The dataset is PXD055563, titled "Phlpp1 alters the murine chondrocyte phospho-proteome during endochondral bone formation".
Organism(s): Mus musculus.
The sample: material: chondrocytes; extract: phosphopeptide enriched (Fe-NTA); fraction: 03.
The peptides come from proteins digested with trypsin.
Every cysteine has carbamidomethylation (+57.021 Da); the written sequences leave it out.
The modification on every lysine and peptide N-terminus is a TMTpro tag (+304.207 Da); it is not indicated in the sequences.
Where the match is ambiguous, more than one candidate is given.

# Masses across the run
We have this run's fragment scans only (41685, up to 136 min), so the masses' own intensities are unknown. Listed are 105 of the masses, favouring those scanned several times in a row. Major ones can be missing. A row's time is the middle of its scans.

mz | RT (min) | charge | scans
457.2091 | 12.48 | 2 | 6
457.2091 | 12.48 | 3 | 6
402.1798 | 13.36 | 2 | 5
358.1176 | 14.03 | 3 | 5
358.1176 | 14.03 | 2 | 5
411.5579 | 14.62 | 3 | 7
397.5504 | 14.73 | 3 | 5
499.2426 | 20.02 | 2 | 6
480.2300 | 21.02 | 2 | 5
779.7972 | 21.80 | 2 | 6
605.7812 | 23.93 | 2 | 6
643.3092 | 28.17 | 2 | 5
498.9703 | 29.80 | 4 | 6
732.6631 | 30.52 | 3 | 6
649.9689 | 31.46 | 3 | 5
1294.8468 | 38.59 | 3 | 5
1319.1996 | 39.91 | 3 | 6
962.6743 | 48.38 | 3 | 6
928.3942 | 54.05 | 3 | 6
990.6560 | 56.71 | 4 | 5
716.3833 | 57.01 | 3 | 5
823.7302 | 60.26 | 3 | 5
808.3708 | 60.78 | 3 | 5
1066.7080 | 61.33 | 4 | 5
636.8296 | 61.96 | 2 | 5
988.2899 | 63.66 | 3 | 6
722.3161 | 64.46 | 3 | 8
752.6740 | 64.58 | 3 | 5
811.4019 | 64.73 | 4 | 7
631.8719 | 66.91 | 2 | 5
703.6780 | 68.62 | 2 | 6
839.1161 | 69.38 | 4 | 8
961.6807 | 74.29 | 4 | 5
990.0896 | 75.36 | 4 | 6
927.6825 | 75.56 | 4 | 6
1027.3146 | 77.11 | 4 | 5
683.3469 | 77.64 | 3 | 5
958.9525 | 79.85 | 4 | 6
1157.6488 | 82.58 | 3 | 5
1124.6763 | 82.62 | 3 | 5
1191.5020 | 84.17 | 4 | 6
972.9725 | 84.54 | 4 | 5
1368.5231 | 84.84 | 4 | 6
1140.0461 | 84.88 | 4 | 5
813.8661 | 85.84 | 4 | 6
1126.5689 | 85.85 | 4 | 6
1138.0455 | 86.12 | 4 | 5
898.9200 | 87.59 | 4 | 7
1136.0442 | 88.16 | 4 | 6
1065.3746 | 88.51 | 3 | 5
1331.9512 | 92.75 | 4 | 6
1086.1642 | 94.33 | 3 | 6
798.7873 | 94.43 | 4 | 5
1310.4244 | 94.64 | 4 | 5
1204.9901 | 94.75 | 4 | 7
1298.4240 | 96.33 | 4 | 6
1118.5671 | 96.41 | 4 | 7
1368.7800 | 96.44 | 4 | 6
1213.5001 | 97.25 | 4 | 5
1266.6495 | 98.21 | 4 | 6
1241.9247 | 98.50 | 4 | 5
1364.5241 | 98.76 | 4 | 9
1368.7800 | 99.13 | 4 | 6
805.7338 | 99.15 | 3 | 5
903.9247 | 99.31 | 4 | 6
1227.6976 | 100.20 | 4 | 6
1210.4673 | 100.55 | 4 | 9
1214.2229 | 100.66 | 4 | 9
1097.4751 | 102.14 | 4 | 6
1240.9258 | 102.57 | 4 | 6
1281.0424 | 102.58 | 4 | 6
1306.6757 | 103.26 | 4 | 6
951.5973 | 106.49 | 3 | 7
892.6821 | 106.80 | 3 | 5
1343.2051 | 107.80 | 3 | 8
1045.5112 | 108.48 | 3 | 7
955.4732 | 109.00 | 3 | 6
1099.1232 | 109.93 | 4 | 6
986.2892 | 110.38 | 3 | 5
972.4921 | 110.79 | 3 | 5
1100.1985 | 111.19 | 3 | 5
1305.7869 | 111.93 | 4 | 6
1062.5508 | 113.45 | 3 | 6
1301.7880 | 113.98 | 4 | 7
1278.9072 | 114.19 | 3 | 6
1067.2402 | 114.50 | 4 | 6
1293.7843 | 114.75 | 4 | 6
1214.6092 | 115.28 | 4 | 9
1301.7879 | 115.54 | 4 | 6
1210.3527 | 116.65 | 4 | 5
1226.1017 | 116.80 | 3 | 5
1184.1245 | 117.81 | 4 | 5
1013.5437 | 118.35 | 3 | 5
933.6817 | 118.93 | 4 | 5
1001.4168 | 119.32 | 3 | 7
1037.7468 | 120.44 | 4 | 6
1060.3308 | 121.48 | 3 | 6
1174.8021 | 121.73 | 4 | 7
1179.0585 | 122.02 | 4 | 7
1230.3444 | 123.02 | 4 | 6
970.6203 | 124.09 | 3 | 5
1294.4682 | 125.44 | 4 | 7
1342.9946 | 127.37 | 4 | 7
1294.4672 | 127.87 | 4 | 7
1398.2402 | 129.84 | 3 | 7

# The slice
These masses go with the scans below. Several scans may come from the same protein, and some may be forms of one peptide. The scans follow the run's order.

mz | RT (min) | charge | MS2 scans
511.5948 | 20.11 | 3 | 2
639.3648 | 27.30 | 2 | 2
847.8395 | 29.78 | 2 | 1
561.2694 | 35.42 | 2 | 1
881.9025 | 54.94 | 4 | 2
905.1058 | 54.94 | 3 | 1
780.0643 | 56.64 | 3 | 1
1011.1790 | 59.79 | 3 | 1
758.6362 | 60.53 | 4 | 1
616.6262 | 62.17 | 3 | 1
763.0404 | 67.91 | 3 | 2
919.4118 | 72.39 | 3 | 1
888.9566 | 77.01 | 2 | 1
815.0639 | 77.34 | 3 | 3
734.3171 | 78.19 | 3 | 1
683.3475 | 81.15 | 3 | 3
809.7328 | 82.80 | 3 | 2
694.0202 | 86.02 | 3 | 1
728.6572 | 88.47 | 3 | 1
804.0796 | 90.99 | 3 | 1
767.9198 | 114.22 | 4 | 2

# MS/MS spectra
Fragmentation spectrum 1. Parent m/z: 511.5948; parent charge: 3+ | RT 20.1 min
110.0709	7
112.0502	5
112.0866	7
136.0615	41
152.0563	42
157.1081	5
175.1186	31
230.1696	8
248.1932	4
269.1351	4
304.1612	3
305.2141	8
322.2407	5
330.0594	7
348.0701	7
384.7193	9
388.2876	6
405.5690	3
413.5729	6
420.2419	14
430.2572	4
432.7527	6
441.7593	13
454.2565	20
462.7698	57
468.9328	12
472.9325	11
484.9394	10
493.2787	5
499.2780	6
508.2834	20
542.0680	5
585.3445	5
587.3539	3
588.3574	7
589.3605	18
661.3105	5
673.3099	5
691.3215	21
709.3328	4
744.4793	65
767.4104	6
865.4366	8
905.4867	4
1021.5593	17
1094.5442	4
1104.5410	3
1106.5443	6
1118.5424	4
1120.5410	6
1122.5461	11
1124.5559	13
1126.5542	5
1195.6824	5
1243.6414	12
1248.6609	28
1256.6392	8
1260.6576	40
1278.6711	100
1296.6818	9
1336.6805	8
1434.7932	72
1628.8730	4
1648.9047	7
Peak identities: no ion series assigned
Putative IDs: unidentified

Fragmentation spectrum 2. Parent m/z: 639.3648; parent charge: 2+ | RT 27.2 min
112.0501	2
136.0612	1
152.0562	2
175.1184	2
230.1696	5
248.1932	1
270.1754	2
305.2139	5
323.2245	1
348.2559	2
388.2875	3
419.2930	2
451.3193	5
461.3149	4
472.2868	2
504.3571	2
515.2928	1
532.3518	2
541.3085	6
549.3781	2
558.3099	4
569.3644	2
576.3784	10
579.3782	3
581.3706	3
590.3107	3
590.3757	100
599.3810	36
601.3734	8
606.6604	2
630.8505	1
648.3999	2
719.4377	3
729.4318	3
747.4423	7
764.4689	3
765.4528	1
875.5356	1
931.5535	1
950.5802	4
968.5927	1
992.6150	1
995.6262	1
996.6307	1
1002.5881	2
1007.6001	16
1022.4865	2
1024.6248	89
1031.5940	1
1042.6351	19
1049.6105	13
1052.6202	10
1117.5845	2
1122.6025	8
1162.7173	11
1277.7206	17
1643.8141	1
Peak identities: no ion series assigned
Putative IDs: not identified

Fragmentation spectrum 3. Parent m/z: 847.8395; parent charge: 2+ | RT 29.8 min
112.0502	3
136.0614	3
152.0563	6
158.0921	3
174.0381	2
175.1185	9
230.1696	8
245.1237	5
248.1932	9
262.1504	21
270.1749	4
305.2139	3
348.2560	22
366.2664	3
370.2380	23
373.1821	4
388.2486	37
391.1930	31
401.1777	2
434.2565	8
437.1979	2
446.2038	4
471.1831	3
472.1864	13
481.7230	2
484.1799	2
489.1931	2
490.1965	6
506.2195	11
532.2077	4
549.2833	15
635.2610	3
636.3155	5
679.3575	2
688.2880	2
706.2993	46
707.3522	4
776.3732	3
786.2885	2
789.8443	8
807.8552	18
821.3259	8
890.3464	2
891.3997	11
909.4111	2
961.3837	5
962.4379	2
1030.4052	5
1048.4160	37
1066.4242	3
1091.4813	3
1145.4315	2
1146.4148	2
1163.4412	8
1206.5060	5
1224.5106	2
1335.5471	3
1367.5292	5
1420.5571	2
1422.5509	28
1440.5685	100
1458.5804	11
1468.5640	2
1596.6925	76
Peak identities: 175.1185 is y1 | 262.1504 is y2 | 391.1930 is y3 | 506.2195 is y4 | 635.2610 is y5 | 706.2993 is y6 | 821.3259 is y7 | 434.2565 is b1 | 549.2833 is b2 | 636.3155 is b3 | 707.3522 is b4 | 158.0921 is y1-17 | 245.1237 is y2-17 | 373.1821 is y3-18 | 489.1931 is y4-17 | 688.2880 is y6-18 | 890.3464 is y8-98 | 961.3837 is y9-98 | 1048.4160 is y10-98 | 1163.4412 is y11-98 | 776.3732 is b5-98 | 891.3997 is b6-98 | 962.4379 is b7-98 | 1091.4813 is b8-98 | 1206.5060 is b9-98 | 1335.5471 is b10-98 | 679.3575 is a4 | 305.2139 is cleaved tag
Putative IDs:
1. EDSAS[Phospho]DAEDESR (firm, 99%)
Protein: Cell division cycle-associated 7-like protein (Cdca7l, Q922M5)

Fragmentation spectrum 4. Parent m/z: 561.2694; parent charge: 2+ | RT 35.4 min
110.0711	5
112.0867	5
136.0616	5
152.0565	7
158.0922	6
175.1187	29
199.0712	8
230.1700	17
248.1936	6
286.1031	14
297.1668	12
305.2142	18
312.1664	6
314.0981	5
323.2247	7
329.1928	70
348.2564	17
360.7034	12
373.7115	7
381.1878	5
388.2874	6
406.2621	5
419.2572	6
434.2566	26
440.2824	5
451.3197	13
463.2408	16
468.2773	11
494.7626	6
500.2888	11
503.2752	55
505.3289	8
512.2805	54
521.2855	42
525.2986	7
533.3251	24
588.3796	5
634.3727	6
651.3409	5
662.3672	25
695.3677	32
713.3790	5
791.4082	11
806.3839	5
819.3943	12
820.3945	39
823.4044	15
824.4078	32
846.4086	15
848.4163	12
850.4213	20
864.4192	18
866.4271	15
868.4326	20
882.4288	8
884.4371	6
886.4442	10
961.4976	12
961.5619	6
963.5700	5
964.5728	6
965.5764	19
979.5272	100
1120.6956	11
Peak identities: no ion series assigned
Putative IDs: none found

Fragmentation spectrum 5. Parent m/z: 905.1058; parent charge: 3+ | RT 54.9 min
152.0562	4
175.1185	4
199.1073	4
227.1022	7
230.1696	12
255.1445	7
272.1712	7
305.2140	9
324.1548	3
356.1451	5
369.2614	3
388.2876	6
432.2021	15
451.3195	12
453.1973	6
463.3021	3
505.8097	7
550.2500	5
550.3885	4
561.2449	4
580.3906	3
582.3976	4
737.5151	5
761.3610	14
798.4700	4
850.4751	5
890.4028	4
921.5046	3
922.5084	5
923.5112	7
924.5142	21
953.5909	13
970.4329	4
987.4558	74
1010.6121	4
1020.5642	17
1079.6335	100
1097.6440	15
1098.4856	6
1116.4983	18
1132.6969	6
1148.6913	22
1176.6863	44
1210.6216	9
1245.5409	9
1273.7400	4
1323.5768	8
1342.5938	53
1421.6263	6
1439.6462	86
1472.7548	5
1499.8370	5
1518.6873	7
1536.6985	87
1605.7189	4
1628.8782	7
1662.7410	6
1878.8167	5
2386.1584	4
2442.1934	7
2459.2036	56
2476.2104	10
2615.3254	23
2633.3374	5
Peak identities: 175.1185 is y1 | 272.1712 is y2 | 432.2021 is y3 | 561.2449 is y4 | 761.3610 is y6 | 890.4028 is y7 | 987.4558 is y8 | 1116.4983 is y9 | 1245.5409 is y10 | 1342.5938 is y11 | 1439.6462 is y12 | 1536.6985 is y13 | 737.5151 is b1 | 369.2614 is b1^2 | 953.5909 is b3 | 1010.6121 is b4 | 505.8097 is b4^2 | 255.1445 is y2-17 | 970.4329 is y8-17 | 1098.4856 is y9-18 | 1421.6263 is y12-18 | 1518.6873 is y13-18 | 1605.7189 is y14-98 | 1662.7410 is y15-98 | 1878.8167 is y17-98 | 1079.6335 is b5-98 | 1176.6863 is b6-98 | 1273.7400 is b7-98 | 1499.8370 is b9-98 | 1628.8782 is b10-98 | 199.1073 is internal PE-28 | 227.1022 is internal PE | 324.1548 is internal PPE | 356.1451 is internal PEE | 453.1973 is internal PPEE | 550.2500 is internal PPPEE | 305.2140 is cleaved tag
Putative IDs:
1. KSEGS[Phospho]PPPEEPEVTECPR (firm, 99%)
Protein: Signal-induced proliferation-associated 1-like protein 2 (Sipa1l2, Q80TE4)

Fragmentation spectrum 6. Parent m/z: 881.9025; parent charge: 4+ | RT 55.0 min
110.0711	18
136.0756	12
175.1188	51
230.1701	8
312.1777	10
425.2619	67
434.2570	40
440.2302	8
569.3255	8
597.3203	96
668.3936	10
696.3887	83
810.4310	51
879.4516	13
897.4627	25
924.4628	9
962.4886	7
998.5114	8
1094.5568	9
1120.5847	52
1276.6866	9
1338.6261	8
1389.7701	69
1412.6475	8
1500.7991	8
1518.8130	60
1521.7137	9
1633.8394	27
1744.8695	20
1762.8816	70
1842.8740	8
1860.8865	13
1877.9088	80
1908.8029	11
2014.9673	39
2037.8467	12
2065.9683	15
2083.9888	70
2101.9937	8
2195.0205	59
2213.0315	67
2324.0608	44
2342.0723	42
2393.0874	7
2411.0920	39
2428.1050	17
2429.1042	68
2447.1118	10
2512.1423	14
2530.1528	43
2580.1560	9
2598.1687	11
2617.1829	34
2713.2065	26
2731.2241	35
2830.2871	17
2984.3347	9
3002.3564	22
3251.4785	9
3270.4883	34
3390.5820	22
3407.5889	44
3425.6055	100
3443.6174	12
Peak identities: 175.1188 is y1 | 312.1777 is y2 | 425.2619 is y3 | 924.4628 is y7 | 1120.5847 is y9 | 1276.6866 is y10 | 1389.7701 is y11 | 1518.8130 is y12 | 1633.8394 is y13 | 1762.8816 is y14 | 1877.9088 is y15 | 2014.9673 is y16 | 434.2570 is b1 | 597.3203 is b2 | 696.3887 is b3 | 810.4310 is b4 | 897.4627 is b5 | 998.5114 is b6 | 1500.7991 is y12-18 | 1744.8695 is y14-18 | 1860.8865 is y15-17 | 2083.9888 is y17-98 | 2213.0315 is y18-98 | 2342.0723 is y19-98 | 2429.1042 is y20-98 | 2530.1528 is y21-98 | 2617.1829 is y22-98 | 2731.2241 is y23-98 | 2830.2871 is y24-98 | 879.4516 is b5-18 | 1412.6475 is b10-98 | 1908.8029 is b14-98 | 2037.8467 is b15-98 | 3002.3564 is b23-98 | 569.3255 is a2 | 668.3936 is a3 | 110.0711 is immonium H | 136.0756 is immonium Y
Putative IDs:
1. EYVNSTSEES[Phospho]HDEDEIRPVQQQDLHR (good, 90%)
2. EYVNSTS[Phospho]EESHDEDEIRPVQQQDLHR (speculative, 10%)
The site of the modification is ambiguous.
Protein: Outer mitochondrial transmembrane helix translocase (Atad1, Q9D5T0)

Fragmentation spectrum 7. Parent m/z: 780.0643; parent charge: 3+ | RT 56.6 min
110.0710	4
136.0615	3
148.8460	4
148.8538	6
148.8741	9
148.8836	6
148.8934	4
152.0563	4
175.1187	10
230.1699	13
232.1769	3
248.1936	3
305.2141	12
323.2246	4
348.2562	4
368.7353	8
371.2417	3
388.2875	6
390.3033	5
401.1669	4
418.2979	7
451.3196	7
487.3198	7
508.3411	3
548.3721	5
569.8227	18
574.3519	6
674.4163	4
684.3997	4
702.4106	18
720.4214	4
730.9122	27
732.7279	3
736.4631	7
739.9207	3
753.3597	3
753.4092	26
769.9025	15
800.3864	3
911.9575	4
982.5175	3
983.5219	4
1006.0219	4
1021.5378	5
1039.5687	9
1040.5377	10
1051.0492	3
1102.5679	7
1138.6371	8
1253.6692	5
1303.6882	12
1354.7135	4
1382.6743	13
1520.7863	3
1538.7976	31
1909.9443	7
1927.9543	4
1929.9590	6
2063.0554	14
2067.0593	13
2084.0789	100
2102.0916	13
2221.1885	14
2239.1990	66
Peak identities: 175.1187 is y1 | 736.4631 is y3 | 368.7353 is y3^2 | 1039.5687 is y6 | 1138.6371 is y7 | 569.8227 is y7^2 | 1253.6692 is y8 | 1354.7135 is y9 | 1538.7976 is y11 | 769.9025 is y11^2 | 418.2979 is b1 | 800.3864 is b4 | 1520.7863 is y11-18 | 911.9575 is y14-98^2 | 487.3198 is b2-98 | 574.3519 is b3-98 | 702.4106 is b4-98 | 1102.5679 is b8-98 | 390.3033 is a1 | 401.1669 is internal PSTD | 305.2141 is cleaved tag
Putative IDs:
1. LS[Phospho]SQPSTDVSTDKER (fair, 80%)
2. LSS[Phospho]QPSTDVSTDKER (speculative, 15%)
The site of the modification is ambiguous.
Protein: Biorientation of chromosomes in cell division protein 1-like 1 (Bod1l, E9Q6J5)

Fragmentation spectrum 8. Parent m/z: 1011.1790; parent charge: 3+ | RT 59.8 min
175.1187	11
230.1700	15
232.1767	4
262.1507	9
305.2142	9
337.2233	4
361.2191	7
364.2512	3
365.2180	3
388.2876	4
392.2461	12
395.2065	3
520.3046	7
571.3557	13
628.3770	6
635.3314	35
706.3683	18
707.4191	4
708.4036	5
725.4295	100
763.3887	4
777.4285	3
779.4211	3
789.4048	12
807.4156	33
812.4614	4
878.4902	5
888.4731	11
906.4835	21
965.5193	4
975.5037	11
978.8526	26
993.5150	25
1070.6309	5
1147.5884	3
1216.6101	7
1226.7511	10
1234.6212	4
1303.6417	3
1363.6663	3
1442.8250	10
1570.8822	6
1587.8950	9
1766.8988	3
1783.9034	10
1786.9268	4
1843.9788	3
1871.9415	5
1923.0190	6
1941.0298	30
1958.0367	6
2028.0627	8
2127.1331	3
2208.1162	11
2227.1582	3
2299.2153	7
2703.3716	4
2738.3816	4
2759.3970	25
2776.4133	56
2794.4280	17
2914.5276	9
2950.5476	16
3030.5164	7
Peak identities: 175.1187 is y1 | 262.1507 is y2 | 361.2191 is y3 | 571.3557 is y5 | 628.3770 is y6 | 725.4295 is y7 | 392.2461 is b1 | 520.3046 is b2 | 635.3314 is b3 | 706.3683 is b4 | 807.4156 is b5 | 906.4835 is b6 | 993.5150 is b7 | 1147.5884 is b9 | 1234.6212 is b10 | 1363.6663 is b11 | 707.4191 is y7-18 | 708.4036 is y7-17 | 1226.7511 is y9-98 | 1442.8250 is y11-98 | 1570.8822 is y12-98 | 1843.9788 is y15-98 | 1941.0298 is y16-98 | 2028.0627 is y17-98 | 2127.1331 is y18-98 | 2299.2153 is y20-98 | 789.4048 is b5-18 | 888.4731 is b6-18 | 975.5037 is b7-18 | 1216.6101 is b10-18 | 364.2512 is a1 | 779.4211 is a5 | 878.4902 is a6 | 965.5193 is a7 | 365.2180 is internal PGPI | 305.2142 is cleaved tag
Putative IDs:
1. SQDATVSPGSEQSEKS[Phospho]PGPIVSR (fair, 70%)
2. SQDATVSPGSEQS[Phospho]EKSPGPIVSR (speculative, 30%)
The site of the modification is ambiguous.
Protein: Zinc finger C3HC-type protein 1 (Zc3hc1, Q80YV2)

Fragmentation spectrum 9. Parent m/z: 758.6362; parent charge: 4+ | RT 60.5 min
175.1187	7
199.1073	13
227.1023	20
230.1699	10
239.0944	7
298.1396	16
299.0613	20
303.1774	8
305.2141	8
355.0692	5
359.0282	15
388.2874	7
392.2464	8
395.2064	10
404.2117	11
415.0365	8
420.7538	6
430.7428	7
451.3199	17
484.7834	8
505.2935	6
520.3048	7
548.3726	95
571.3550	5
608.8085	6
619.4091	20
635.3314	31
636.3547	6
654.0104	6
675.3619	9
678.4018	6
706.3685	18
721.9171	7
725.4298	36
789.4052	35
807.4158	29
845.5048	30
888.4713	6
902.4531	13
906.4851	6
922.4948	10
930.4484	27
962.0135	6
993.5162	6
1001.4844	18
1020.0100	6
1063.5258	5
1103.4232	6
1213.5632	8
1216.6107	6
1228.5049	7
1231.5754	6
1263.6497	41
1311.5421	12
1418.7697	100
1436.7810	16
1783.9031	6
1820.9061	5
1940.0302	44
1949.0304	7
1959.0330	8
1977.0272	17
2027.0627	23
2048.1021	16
Peak identities: 175.1187 is y1 | 571.3550 is y5 | 725.4298 is y7 | 1020.0100 is y16^2 | 1063.5258 is y17^2 | 392.2464 is b1 | 520.3048 is b2 | 635.3314 is b3 | 706.3685 is b4 | 807.4158 is b5 | 906.4851 is b6 | 993.5162 is b7 | 678.4018 is y10-98^2 | 721.9171 is y11-98^2 | 922.4948 is y15-98^2 | 789.4052 is b5-18 | 888.4713 is b6-18 | 1216.6107 is b10-18 | 305.2141 is cleaved tag
Putative IDs:
1. SQDATVSPGSEQSEKS[Phospho]PGPIVSR (good, 95%)
Protein: Zinc finger C3HC-type protein 1 (Zc3hc1, Q80YV2)

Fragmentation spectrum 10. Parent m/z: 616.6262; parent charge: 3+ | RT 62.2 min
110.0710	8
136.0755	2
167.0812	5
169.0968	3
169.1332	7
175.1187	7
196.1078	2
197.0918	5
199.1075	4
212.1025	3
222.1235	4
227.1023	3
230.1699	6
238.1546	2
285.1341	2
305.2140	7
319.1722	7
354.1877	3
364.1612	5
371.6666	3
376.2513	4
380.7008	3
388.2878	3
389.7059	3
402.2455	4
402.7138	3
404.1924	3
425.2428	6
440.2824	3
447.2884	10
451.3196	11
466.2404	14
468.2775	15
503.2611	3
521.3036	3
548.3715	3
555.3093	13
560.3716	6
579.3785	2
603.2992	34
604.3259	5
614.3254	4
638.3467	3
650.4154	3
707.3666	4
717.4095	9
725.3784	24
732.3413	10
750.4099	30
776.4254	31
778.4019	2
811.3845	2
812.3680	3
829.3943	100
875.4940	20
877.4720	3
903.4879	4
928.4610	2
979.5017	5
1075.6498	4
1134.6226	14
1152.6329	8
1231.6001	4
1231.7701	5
Peak identities: 175.1187 is y1 | 319.1722 is y3 | 466.2404 is y4 | 603.2992 is y5 | 732.3413 is y6 | 829.3943 is y7 | 928.4610 is y8 | 468.2775 is b1 | 555.3093 is b2 | 811.3845 is y7-18 | 812.3680 is y7-17 | 638.3467 is b3-18 | 725.3784 is b4-98 | 440.2824 is a1 | 199.1075 is internal PE-28 | 227.1023 is internal PE | 285.1341 is internal HF | 364.1612 is internal PEH | 110.0710 is immonium H | 136.0755 is immonium Y | 305.2140 is cleaved tag
Putative IDs:
1. YSTS[Phospho]PVPEHFGSR (fair, 80%)
2. YST[Phospho]SPVPEHFGSR (speculative, 15%)
The site of the modification is ambiguous.
Protein: RelA-associated inhibitor (Ppp1r13l, Q5I1X5)

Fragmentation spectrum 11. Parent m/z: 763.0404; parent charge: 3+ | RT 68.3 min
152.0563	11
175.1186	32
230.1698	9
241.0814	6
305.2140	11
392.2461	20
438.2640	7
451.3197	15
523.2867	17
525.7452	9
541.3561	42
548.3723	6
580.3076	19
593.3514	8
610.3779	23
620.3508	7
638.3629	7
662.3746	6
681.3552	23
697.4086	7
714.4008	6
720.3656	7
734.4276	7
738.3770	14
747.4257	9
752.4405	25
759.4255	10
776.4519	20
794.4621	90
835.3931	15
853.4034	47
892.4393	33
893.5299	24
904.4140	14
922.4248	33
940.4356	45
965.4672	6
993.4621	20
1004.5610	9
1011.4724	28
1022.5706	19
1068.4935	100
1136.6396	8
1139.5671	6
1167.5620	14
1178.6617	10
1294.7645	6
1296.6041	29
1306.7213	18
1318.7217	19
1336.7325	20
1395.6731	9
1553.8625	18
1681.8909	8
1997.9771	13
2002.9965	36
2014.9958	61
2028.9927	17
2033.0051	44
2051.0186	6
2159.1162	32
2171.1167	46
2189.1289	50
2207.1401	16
Peak identities: 175.1186 is y1 | 541.3561 is y4 | 892.4393 is y7 | 392.2461 is b1 | 523.2867 is b2 | 580.3076 is b3 | 681.3552 is b4 | 738.3770 is b5 | 853.4034 is b6 | 940.4356 is b7 | 1011.4724 is b8 | 1068.4935 is b9 | 1167.5620 is b10 | 1296.6041 is b11 | 1395.6731 is b12 | 610.3779 is y5-98 | 697.4086 is y6-98 | 794.4621 is y7-98 | 893.5299 is y8-98 | 1022.5706 is y9-98 | 1178.6617 is y11-98 | 1336.7325 is y13-98 | 720.3656 is b5-18 | 835.3931 is b6-18 | 922.4248 is b7-18 | 993.4621 is b8-18 | 1139.5671 is a10 | 305.2140 is cleaved tag
Putative IDs:
1. SMGTGDSAGVEVPSS[Phospho]PLRR (good, 95%)
Protein: Zinc finger C3HC-type protein 1 (Zc3hc1, Q80YV2)

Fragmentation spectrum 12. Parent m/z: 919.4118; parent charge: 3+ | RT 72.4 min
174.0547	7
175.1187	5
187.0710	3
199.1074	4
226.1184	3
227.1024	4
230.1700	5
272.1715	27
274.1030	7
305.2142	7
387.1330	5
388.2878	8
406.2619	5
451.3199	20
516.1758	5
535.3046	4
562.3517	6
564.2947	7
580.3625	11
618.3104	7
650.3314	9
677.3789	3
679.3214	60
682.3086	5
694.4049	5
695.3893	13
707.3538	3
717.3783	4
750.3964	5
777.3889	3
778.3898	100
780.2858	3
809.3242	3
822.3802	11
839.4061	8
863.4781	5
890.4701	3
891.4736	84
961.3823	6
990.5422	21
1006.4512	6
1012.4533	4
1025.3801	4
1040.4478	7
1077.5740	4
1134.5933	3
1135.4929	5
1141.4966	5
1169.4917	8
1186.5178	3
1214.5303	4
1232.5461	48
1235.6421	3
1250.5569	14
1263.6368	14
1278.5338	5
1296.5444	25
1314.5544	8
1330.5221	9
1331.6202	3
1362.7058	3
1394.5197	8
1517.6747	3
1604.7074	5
Peak identities: 175.1187 is y1 | 272.1715 is y2 | 780.2858 is y6 | 1394.5197 is y11 | 564.2947 is b3 | 679.3214 is b4 | 778.3898 is b5 | 891.4736 is b6 | 990.5422 is b7 | 1077.5740 is b8 | 1134.5933 is b9 | 1263.6368 is b10 | 1362.7058 is b11 | 682.3086 is y6-98 | 1296.5444 is y11-98 | 1330.5221 is y11-64 | 750.3964 is a5 | 863.4781 is a6 | 1235.6421 is a10 | 187.0710 is internal GE | 199.1074 is internal PE-28 | 227.1024 is internal PE | 274.1030 is internal SGE | 387.1330 is internal PEC | 516.1758 is internal PECE | 305.2142 is cleaved tag
Putative IDs:
1. GSDDVLVSGEVPECEVGHM[Oxidation]S[Phospho]PR (firm, 99%)
Protein: Biorientation of chromosomes in cell division protein 1-like 1 (Bod1l, E9Q6J5)

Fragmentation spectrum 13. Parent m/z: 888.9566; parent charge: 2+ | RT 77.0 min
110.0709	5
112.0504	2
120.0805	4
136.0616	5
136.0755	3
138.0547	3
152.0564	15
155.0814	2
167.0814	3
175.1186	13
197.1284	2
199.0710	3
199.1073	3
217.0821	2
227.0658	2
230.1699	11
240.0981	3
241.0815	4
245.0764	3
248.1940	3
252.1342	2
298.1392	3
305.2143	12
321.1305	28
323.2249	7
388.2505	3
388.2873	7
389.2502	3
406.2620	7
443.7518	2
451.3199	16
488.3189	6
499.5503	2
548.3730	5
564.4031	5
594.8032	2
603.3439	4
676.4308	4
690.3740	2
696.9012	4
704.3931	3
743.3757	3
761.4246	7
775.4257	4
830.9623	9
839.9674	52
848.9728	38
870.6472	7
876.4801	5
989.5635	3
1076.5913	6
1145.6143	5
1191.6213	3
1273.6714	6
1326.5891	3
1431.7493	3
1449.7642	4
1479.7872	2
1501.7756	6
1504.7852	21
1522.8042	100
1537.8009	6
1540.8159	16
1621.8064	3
Peak identities: 175.1186 is y1 | 389.2502 is y3 | 488.3189 is y4 | 704.3931 is y6 | 775.4257 is y7 | 876.4801 is y8 | 989.5635 is y9 | 1076.5913 is y10 | 406.2620 is b1 | 1145.6143 is y11-98 | 1273.6714 is y12-98 | 603.3439 is b3-98 | 690.3740 is b4-98 | 1191.6213 is b9-98 | 839.9674 is prec-98^2 | 305.2143 is cleaved tag
Putative IDs:
1. TQS[Phospho]SLTASEVLTR (firm, 98%)
Protein: Leucine zipper protein 1 (Luzp1, Q8R4U7)

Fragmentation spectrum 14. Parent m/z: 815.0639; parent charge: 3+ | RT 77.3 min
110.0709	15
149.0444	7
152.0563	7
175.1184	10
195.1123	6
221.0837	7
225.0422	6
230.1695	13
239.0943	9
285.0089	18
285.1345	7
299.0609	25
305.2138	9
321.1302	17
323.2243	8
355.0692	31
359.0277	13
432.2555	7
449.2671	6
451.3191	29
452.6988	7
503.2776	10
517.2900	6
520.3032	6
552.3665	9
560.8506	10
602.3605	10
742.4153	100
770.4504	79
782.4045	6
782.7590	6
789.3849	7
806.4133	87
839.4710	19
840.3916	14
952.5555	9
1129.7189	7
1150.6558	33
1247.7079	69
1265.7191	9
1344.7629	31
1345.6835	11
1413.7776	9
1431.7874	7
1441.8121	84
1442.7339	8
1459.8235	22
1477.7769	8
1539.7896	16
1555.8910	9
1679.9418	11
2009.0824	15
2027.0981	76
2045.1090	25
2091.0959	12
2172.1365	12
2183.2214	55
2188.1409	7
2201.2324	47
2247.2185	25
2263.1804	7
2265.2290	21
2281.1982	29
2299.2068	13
Peak identities: 175.1184 is y1 | 432.2555 is y4 | 602.3605 is y6 | 770.4504 is y8 | 1345.6835 is y13 | 1442.7339 is y14 | 1539.7896 is y15 | 452.6988 is b4^2 | 839.4710 is y9-98 | 952.5555 is y10-98 | 1150.6558 is y12-98 | 1247.7079 is y13-98 | 1344.7629 is y14-98 | 1441.8121 is y15-98 | 503.2776 is b2-64 | 806.4133 is b4-98 | 840.3916 is b4-64 | 782.4045 is prec-98^3 | 305.2138 is cleaved tag
Putative IDs:
1. M[Oxidation]DRT[Phospho]PPPPTLS[Phospho]PAAVTVGR (firm, 99%)
Protein: Polyhomeotic-like protein 3 (Phc3, Q8CHP6)

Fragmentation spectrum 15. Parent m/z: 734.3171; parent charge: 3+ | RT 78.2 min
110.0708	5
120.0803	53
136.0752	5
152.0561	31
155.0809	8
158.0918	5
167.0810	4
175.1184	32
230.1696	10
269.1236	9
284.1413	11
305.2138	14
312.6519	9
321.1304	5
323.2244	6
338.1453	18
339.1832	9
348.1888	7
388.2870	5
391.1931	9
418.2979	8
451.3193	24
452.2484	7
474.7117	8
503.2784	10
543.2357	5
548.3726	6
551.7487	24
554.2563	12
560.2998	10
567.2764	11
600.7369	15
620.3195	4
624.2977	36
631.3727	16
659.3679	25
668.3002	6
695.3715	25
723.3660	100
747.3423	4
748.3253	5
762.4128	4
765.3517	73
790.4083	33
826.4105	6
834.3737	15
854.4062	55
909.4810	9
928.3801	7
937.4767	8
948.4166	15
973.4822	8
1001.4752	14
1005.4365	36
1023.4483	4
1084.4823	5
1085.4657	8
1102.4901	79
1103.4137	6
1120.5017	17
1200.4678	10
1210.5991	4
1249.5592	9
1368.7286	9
Peak identities: 175.1184 is y1 | 391.1931 is y3 | 554.2563 is y4 | 668.3002 is y5 | 765.3517 is y6 | 1103.4137 is y9 | 1200.4678 is y10 | 600.7369 is y10^2 | 452.2484 is b1 | 567.2764 is b2 | 624.2977 is b3 | 723.3660 is b4 | 854.4062 is b5 | 1001.4752 is b6 | 158.0918 is y1-17 | 747.3423 is y6-18 | 748.3253 is y6-17 | 834.3737 is y7-98 | 948.4166 is y8-98 | 474.7117 is y8-98^2 | 1005.4365 is y9-98 | 1102.4901 is y10-98 | 551.7487 is y10-98^2 | 1249.5592 is y11-98 | 503.2784 is b2-64 | 560.2998 is b3-64 | 659.3679 is b4-64 | 790.4083 is b5-64 | 937.4767 is b6-64 | 695.3715 is a4 | 826.4105 is a5 | 973.4822 is a6 | 155.0809 is internal PG | 269.1236 is internal PGN | 120.0803 is immonium F | 136.0752 is immonium Y | 305.2138 is cleaved tag
Putative IDs:
1. M[Oxidation]N[Deamidated]GVMFPGNS[Phospho]PNYTDR (good, 90%)
Protein: Serine/threonine-protein phosphatase 4 regulatory subunit 2 (Ppp4r2, Q0VGB7)

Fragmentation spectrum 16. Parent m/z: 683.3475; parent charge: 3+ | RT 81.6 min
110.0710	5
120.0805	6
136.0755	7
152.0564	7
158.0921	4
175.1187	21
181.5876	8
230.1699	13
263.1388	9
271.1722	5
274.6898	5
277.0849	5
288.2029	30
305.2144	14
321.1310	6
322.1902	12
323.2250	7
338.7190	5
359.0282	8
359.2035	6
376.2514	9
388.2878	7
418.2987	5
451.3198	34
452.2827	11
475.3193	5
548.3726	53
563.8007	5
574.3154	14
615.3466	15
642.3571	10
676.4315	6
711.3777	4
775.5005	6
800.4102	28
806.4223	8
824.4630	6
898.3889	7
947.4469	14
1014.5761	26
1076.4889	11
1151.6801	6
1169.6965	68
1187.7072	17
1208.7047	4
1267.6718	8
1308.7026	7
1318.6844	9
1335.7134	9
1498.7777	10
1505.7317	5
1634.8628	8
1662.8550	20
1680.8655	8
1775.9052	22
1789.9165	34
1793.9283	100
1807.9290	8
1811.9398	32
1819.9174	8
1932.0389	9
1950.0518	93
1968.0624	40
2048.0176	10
Peak identities: no ion series assigned
Putative IDs: no confident match

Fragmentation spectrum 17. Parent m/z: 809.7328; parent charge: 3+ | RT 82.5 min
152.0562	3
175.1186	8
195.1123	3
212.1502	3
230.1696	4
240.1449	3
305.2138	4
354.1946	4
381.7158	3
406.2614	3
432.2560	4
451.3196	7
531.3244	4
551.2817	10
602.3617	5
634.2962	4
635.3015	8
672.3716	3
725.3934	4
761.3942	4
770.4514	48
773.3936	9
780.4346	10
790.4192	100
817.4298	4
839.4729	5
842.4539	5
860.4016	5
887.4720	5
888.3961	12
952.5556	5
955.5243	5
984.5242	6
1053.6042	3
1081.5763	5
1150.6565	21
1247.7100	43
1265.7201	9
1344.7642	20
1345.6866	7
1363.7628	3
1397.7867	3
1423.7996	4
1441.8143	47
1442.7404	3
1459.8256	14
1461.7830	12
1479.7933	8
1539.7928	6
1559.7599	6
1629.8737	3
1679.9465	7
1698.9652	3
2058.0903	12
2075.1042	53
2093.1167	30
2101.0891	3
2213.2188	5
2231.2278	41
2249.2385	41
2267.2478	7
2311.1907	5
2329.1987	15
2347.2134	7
Against scan 14, the neutral mass is about 15.99 Da lighter. Recurring here: that scan's y1, y4, y6, y8, y13, y14 and y15.
Peak identities: 175.1186 is y1 | 432.2560 is y4 | 531.3244 is y5 | 602.3617 is y6 | 770.4514 is y8 | 1345.6866 is y13 | 1442.7404 is y14 | 1539.7928 is y15 | 551.2817 is b2 | 354.1946 is b3^2 | 888.3961 is b4 | 839.4729 is y9-98 | 952.5556 is y10-98 | 1053.6042 is y11-98 | 1150.6565 is y12-98 | 1247.7100 is y13-98 | 1344.7642 is y14-98 | 1441.8143 is y15-98 | 761.3942 is y15-18^2 | 790.4192 is b4-98 | 887.4720 is b5-98 | 984.5242 is b6-98 | 1081.5763 is b7-98 | 1559.7599 is b11-98 | 860.4016 is a4 | 195.1123 is internal PP | 305.2138 is cleaved tag
Putative IDs:
1. MDRT[Phospho]PPPPTLS[Phospho]PAAVTVGR (firm, 98%)
Protein: Polyhomeotic-like protein 3 (Phc3, Q8CHP6)

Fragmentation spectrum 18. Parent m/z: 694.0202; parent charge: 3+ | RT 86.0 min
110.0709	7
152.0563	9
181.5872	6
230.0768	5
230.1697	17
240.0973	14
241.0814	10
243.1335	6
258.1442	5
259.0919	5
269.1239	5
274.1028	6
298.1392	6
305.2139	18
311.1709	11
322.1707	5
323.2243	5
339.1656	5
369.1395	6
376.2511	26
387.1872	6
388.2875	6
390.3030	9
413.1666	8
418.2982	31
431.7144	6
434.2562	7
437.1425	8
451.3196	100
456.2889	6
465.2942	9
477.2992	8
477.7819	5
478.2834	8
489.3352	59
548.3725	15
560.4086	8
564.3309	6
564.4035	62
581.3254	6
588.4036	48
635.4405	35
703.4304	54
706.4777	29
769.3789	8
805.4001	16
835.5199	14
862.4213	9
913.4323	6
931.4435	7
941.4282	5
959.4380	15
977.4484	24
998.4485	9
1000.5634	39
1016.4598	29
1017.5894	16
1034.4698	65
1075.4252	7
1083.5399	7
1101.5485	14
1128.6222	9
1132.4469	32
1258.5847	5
Peak identities: 451.3196 is y1 | 564.4035 is y2 | 635.4405 is y3 | 706.4777 is y4 | 835.5199 is y5 | 376.2511 is b1 | 477.2992 is b2 | 564.3309 is b3 | 1075.4252 is b8 | 1132.4469 is b9 | 805.4001 is b6-98 | 862.4213 is b7-98 | 977.4484 is b8-98 | 1034.4698 is b9-98 | 230.0768 is internal GGD | 243.1335 is internal LE | 305.2139 is cleaved tag
Putative IDs:
1. ATSDS[Phospho]GGDGLEAALK (good, 90%)
2. ATS[Phospho]DSGGDGLEAALK (speculative, 10%)
The site of the modification is ambiguous.
Protein: Biorientation of chromosomes in cell division protein 1-like 1 (Bod1l, E9Q6J5)

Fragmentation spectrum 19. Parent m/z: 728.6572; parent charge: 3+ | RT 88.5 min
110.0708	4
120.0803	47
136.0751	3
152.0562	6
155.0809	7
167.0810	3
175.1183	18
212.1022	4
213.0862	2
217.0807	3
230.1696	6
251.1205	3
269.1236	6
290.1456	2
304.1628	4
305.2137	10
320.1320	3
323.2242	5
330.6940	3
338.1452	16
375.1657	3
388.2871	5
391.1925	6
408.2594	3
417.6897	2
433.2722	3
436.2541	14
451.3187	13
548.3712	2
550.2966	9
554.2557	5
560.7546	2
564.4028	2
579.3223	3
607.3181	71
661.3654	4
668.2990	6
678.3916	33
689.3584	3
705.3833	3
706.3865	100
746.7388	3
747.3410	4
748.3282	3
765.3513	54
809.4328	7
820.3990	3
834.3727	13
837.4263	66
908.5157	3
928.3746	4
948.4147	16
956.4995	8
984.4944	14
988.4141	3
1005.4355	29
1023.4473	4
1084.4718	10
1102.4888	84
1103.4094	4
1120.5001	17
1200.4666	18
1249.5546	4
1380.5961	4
Against scan 15, this peptide measures about 16.98 Da lighter. Shared peaks include that scan's y1, y3, y4, y5, y6, y9 and y10. Shifted by that mass: that scan's b2 to 550.2966, b3 to 607.3181, b4 to 706.3865, b5 to 837.4263, b6 to 984.4944.
Peak identities: 175.1183 is y1 | 290.1456 is y2 | 391.1925 is y3 | 554.2557 is y4 | 668.2990 is y5 | 765.3513 is y6 | 1103.4094 is y9 | 1200.4666 is y10 | 436.2541 is b1 | 550.2966 is b2 | 607.3181 is b3 | 706.3865 is b4 | 837.4263 is b5 | 984.4944 is b6 | 747.3410 is y6-18 | 748.3282 is y6-17 | 834.3727 is y7-98 | 417.6897 is y7-98^2 | 948.4147 is y8-98 | 1005.4355 is y9-98 | 1102.4888 is y10-98 | 1249.5546 is y11-98 | 1380.5961 is y12-98 | 689.3584 is b4-17 | 820.3990 is b5-17 | 408.2594 is a1 | 579.3223 is a3 | 678.3916 is a4 | 809.4328 is a5 | 956.4995 is a6 | 155.0809 is internal PG | 212.1022 is internal PN | 217.0807 is internal TD | 269.1236 is internal PGN | 375.1657 is internal PNY | 120.0803 is immonium F | 136.0751 is immonium Y | 305.2137 is cleaved tag
Putative IDs:
1. MNGVMFPGNS[Phospho]PNYTDR (firm, 99%)
Protein: Serine/threonine-protein phosphatase 4 regulatory subunit 2 (Ppp4r2, Q0VGB7)

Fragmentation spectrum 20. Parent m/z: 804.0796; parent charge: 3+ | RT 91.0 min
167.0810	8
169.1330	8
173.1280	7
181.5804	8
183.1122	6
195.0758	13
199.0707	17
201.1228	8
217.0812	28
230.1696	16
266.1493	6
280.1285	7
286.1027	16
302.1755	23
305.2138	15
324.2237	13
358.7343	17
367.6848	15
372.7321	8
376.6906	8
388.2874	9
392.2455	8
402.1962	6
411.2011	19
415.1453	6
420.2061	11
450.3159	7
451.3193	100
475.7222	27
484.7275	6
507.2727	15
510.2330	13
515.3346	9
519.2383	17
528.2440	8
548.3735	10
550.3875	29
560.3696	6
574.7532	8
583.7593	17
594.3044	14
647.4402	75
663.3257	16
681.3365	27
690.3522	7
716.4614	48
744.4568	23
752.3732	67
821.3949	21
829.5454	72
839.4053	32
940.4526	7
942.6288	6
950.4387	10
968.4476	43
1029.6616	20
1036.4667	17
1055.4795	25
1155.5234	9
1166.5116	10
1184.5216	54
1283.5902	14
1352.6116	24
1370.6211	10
Peak identities: 451.3193 is y1 | 550.3875 is y2 | 647.4402 is y3 | 324.2237 is y3^2 | 392.2455 is b1 | 507.2727 is b2 | 594.3044 is b3 | 681.3365 is b4 | 752.3732 is b5 | 839.4053 is b6 | 968.4476 is b7 | 1055.4795 is b8 | 1184.5216 is b9 | 1283.5902 is b10 | 1370.6211 is b11 | 716.4614 is y4-98 | 358.7343 is y4-98^2 | 829.5454 is y5-98 | 942.6288 is y6-98 | 1029.6616 is y7-98 | 515.3346 is y7-98^2 | 663.3257 is b4-18 | 821.3949 is b6-18 | 950.4387 is b7-18 | 1166.5116 is b9-18 | 1352.6116 is b11-18 | 940.4526 is a7 | 173.1280 is internal SL-28 | 183.1122 is internal SL-18 | 199.0707 is internal SE-18 | 201.1228 is internal SL | 217.0812 is internal SE | 305.2138 is cleaved tag
Putative IDs:
1. SDSSASESEVSLLS[Phospho]PVK (firm, 99%)
Protein: Serine/threonine-protein phosphatase 4 regulatory subunit 2 (Ppp4r2, Q0VGB7)

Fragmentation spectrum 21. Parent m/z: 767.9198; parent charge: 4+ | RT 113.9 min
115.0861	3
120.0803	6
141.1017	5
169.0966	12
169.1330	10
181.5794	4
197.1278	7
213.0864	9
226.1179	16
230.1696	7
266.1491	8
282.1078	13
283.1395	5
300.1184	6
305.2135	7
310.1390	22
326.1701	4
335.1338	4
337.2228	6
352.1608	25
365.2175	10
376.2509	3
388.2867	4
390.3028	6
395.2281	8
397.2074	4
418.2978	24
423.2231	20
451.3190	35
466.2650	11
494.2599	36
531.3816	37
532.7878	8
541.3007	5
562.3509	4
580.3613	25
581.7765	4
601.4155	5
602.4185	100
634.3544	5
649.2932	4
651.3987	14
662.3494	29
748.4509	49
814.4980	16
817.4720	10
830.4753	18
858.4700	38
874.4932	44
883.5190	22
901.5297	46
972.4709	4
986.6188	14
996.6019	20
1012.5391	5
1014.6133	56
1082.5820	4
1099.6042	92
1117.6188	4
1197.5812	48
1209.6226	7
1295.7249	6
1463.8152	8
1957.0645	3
Peak identities: 451.3190 is y1 | 580.3613 is y2 | 651.3987 is y3 | 748.4509 is y4 | 972.4709 is y6 | 1197.5812 is y8 | 418.2978 is b1 | 531.3816 is b2 | 602.4185 is b3 | 814.4980 is b5 | 901.5297 is b6 | 1014.6133 is b7 | 562.3509 is y2-18 | 817.4720 is y5-98 | 874.4932 is y6-98 | 1099.6042 is y8-98 | 1295.7249 is y10-98 | 1463.8152 is y12-98 | 1957.0645 is y17-98 | 883.5190 is b6-18 | 996.6019 is b7-18 | 390.3028 is a1 | 986.6188 is a7 | 141.1017 is internal AP-28 | 169.0966 is internal AP | 169.1330 is internal PV-28 | 197.1278 is internal PV | 213.0864 is internal PD | 226.1179 is internal PQ | 266.1491 is internal PAP | 282.1078 is internal PDS-18 | 283.1395 is internal PQG | 300.1184 is internal PDS | 310.1390 is internal PPD | 326.1701 is internal PDL | 365.2175 is internal PAPV | 395.2281 is internal SLPP | 397.2074 is internal LAPD | 423.2231 is internal LPPD | 494.2599 is internal PPDLA | 305.2135 is cleaved tag
Putative IDs:
1. LLAPDSLPPDLAPAPVPQGS[Phospho]PAEK (firm, 99%)
Protein: Telomerase Cajal body protein 1 (Wrap53, Q8VC51)

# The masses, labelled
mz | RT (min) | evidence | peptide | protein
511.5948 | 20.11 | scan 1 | unknown | -
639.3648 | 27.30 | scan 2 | unknown | -
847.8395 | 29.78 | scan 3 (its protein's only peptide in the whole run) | EDSAS[Phospho]DAEDESR | Cdca7l (rests on one peptide)
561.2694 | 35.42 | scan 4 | unknown | -
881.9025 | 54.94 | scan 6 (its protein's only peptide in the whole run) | EYVNSTSEES[Phospho]HDEDEIRPVQQQDLHR (site uncertain) | Atad1 (rests on one peptide)
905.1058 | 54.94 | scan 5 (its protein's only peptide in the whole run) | KSEGS[Phospho]PPPEEPEVTECPR | Sipa1l2 (rests on one peptide)
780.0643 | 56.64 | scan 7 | LS[Phospho]SQPSTDVSTDKER (site uncertain) | Bod1l
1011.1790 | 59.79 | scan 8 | SQDATVSPGSEQSEKS[Phospho]PGPIVSR (site uncertain) | Zc3hc1
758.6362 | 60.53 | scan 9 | SQDATVSPGSEQSEKS[Phospho]PGPIVSR | Zc3hc1
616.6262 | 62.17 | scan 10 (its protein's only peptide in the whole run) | YSTS[Phospho]PVPEHFGSR (site uncertain) | Ppp1r13l (rests on one peptide)
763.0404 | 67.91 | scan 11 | SMGTGDSAGVEVPSS[Phospho]PLRR | Zc3hc1
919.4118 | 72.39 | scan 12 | GSDDVLVSGEVPECEVGHM[Oxidation]S[Phospho]PR | Bod1l
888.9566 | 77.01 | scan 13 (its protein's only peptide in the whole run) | TQS[Phospho]SLTASEVLTR | Luzp1 (rests on one peptide)
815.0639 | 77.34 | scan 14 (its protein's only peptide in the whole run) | M[Oxidation]DRT[Phospho]PPPPTLS[Phospho]PAAVTVGR | Phc3 (rests on one peptide)
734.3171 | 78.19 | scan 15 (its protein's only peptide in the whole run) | M[Oxidation]N[Deamidated]GVMFPGNS[Phospho]PNYTDR | Ppp4r2 (rests on one peptide)
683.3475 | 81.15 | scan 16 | unknown | -
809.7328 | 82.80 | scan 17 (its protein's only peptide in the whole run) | MDRT[Phospho]PPPPTLS[Phospho]PAAVTVGR | Phc3 (rests on one peptide)
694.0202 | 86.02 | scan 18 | ATSDS[Phospho]GGDGLEAALK (site uncertain) | Bod1l
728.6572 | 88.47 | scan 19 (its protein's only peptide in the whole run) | MNGVMFPGNS[Phospho]PNYTDR | Ppp4r2 (rests on one peptide)
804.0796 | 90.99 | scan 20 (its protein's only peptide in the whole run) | SDSSASESEVSLLS[Phospho]PVK | Ppp4r2 (rests on one peptide)
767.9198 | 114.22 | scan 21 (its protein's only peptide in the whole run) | LLAPDSLPPDLAPAPVPQGS[Phospho]PAEK | Wrap53 (rests on one peptide)

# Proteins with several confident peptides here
- Scans 7, 12 and 18: 3 peptides of Biorientation of chromosomes in cell division protein 1-like 1 (Bod1l, E9Q6J5). These scans cover residues 235-249, 260-274 and 1982-2003 of its 3032 residues.
- Scans 8, 9 and 11: 2 peptides of Zinc finger C3HC-type protein 1 (Zc3hc1, Q80YV2). These scans cover residues 328-350 and 380-398 of its 501 residues.
- Scans 15, 19 and 20: 2 peptides of Serine/threonine-protein phosphatase 4 regulatory subunit 2 (Ppp4r2, Q0VGB7). These scans cover residues 150-165 and 213-229 of its 417 residues.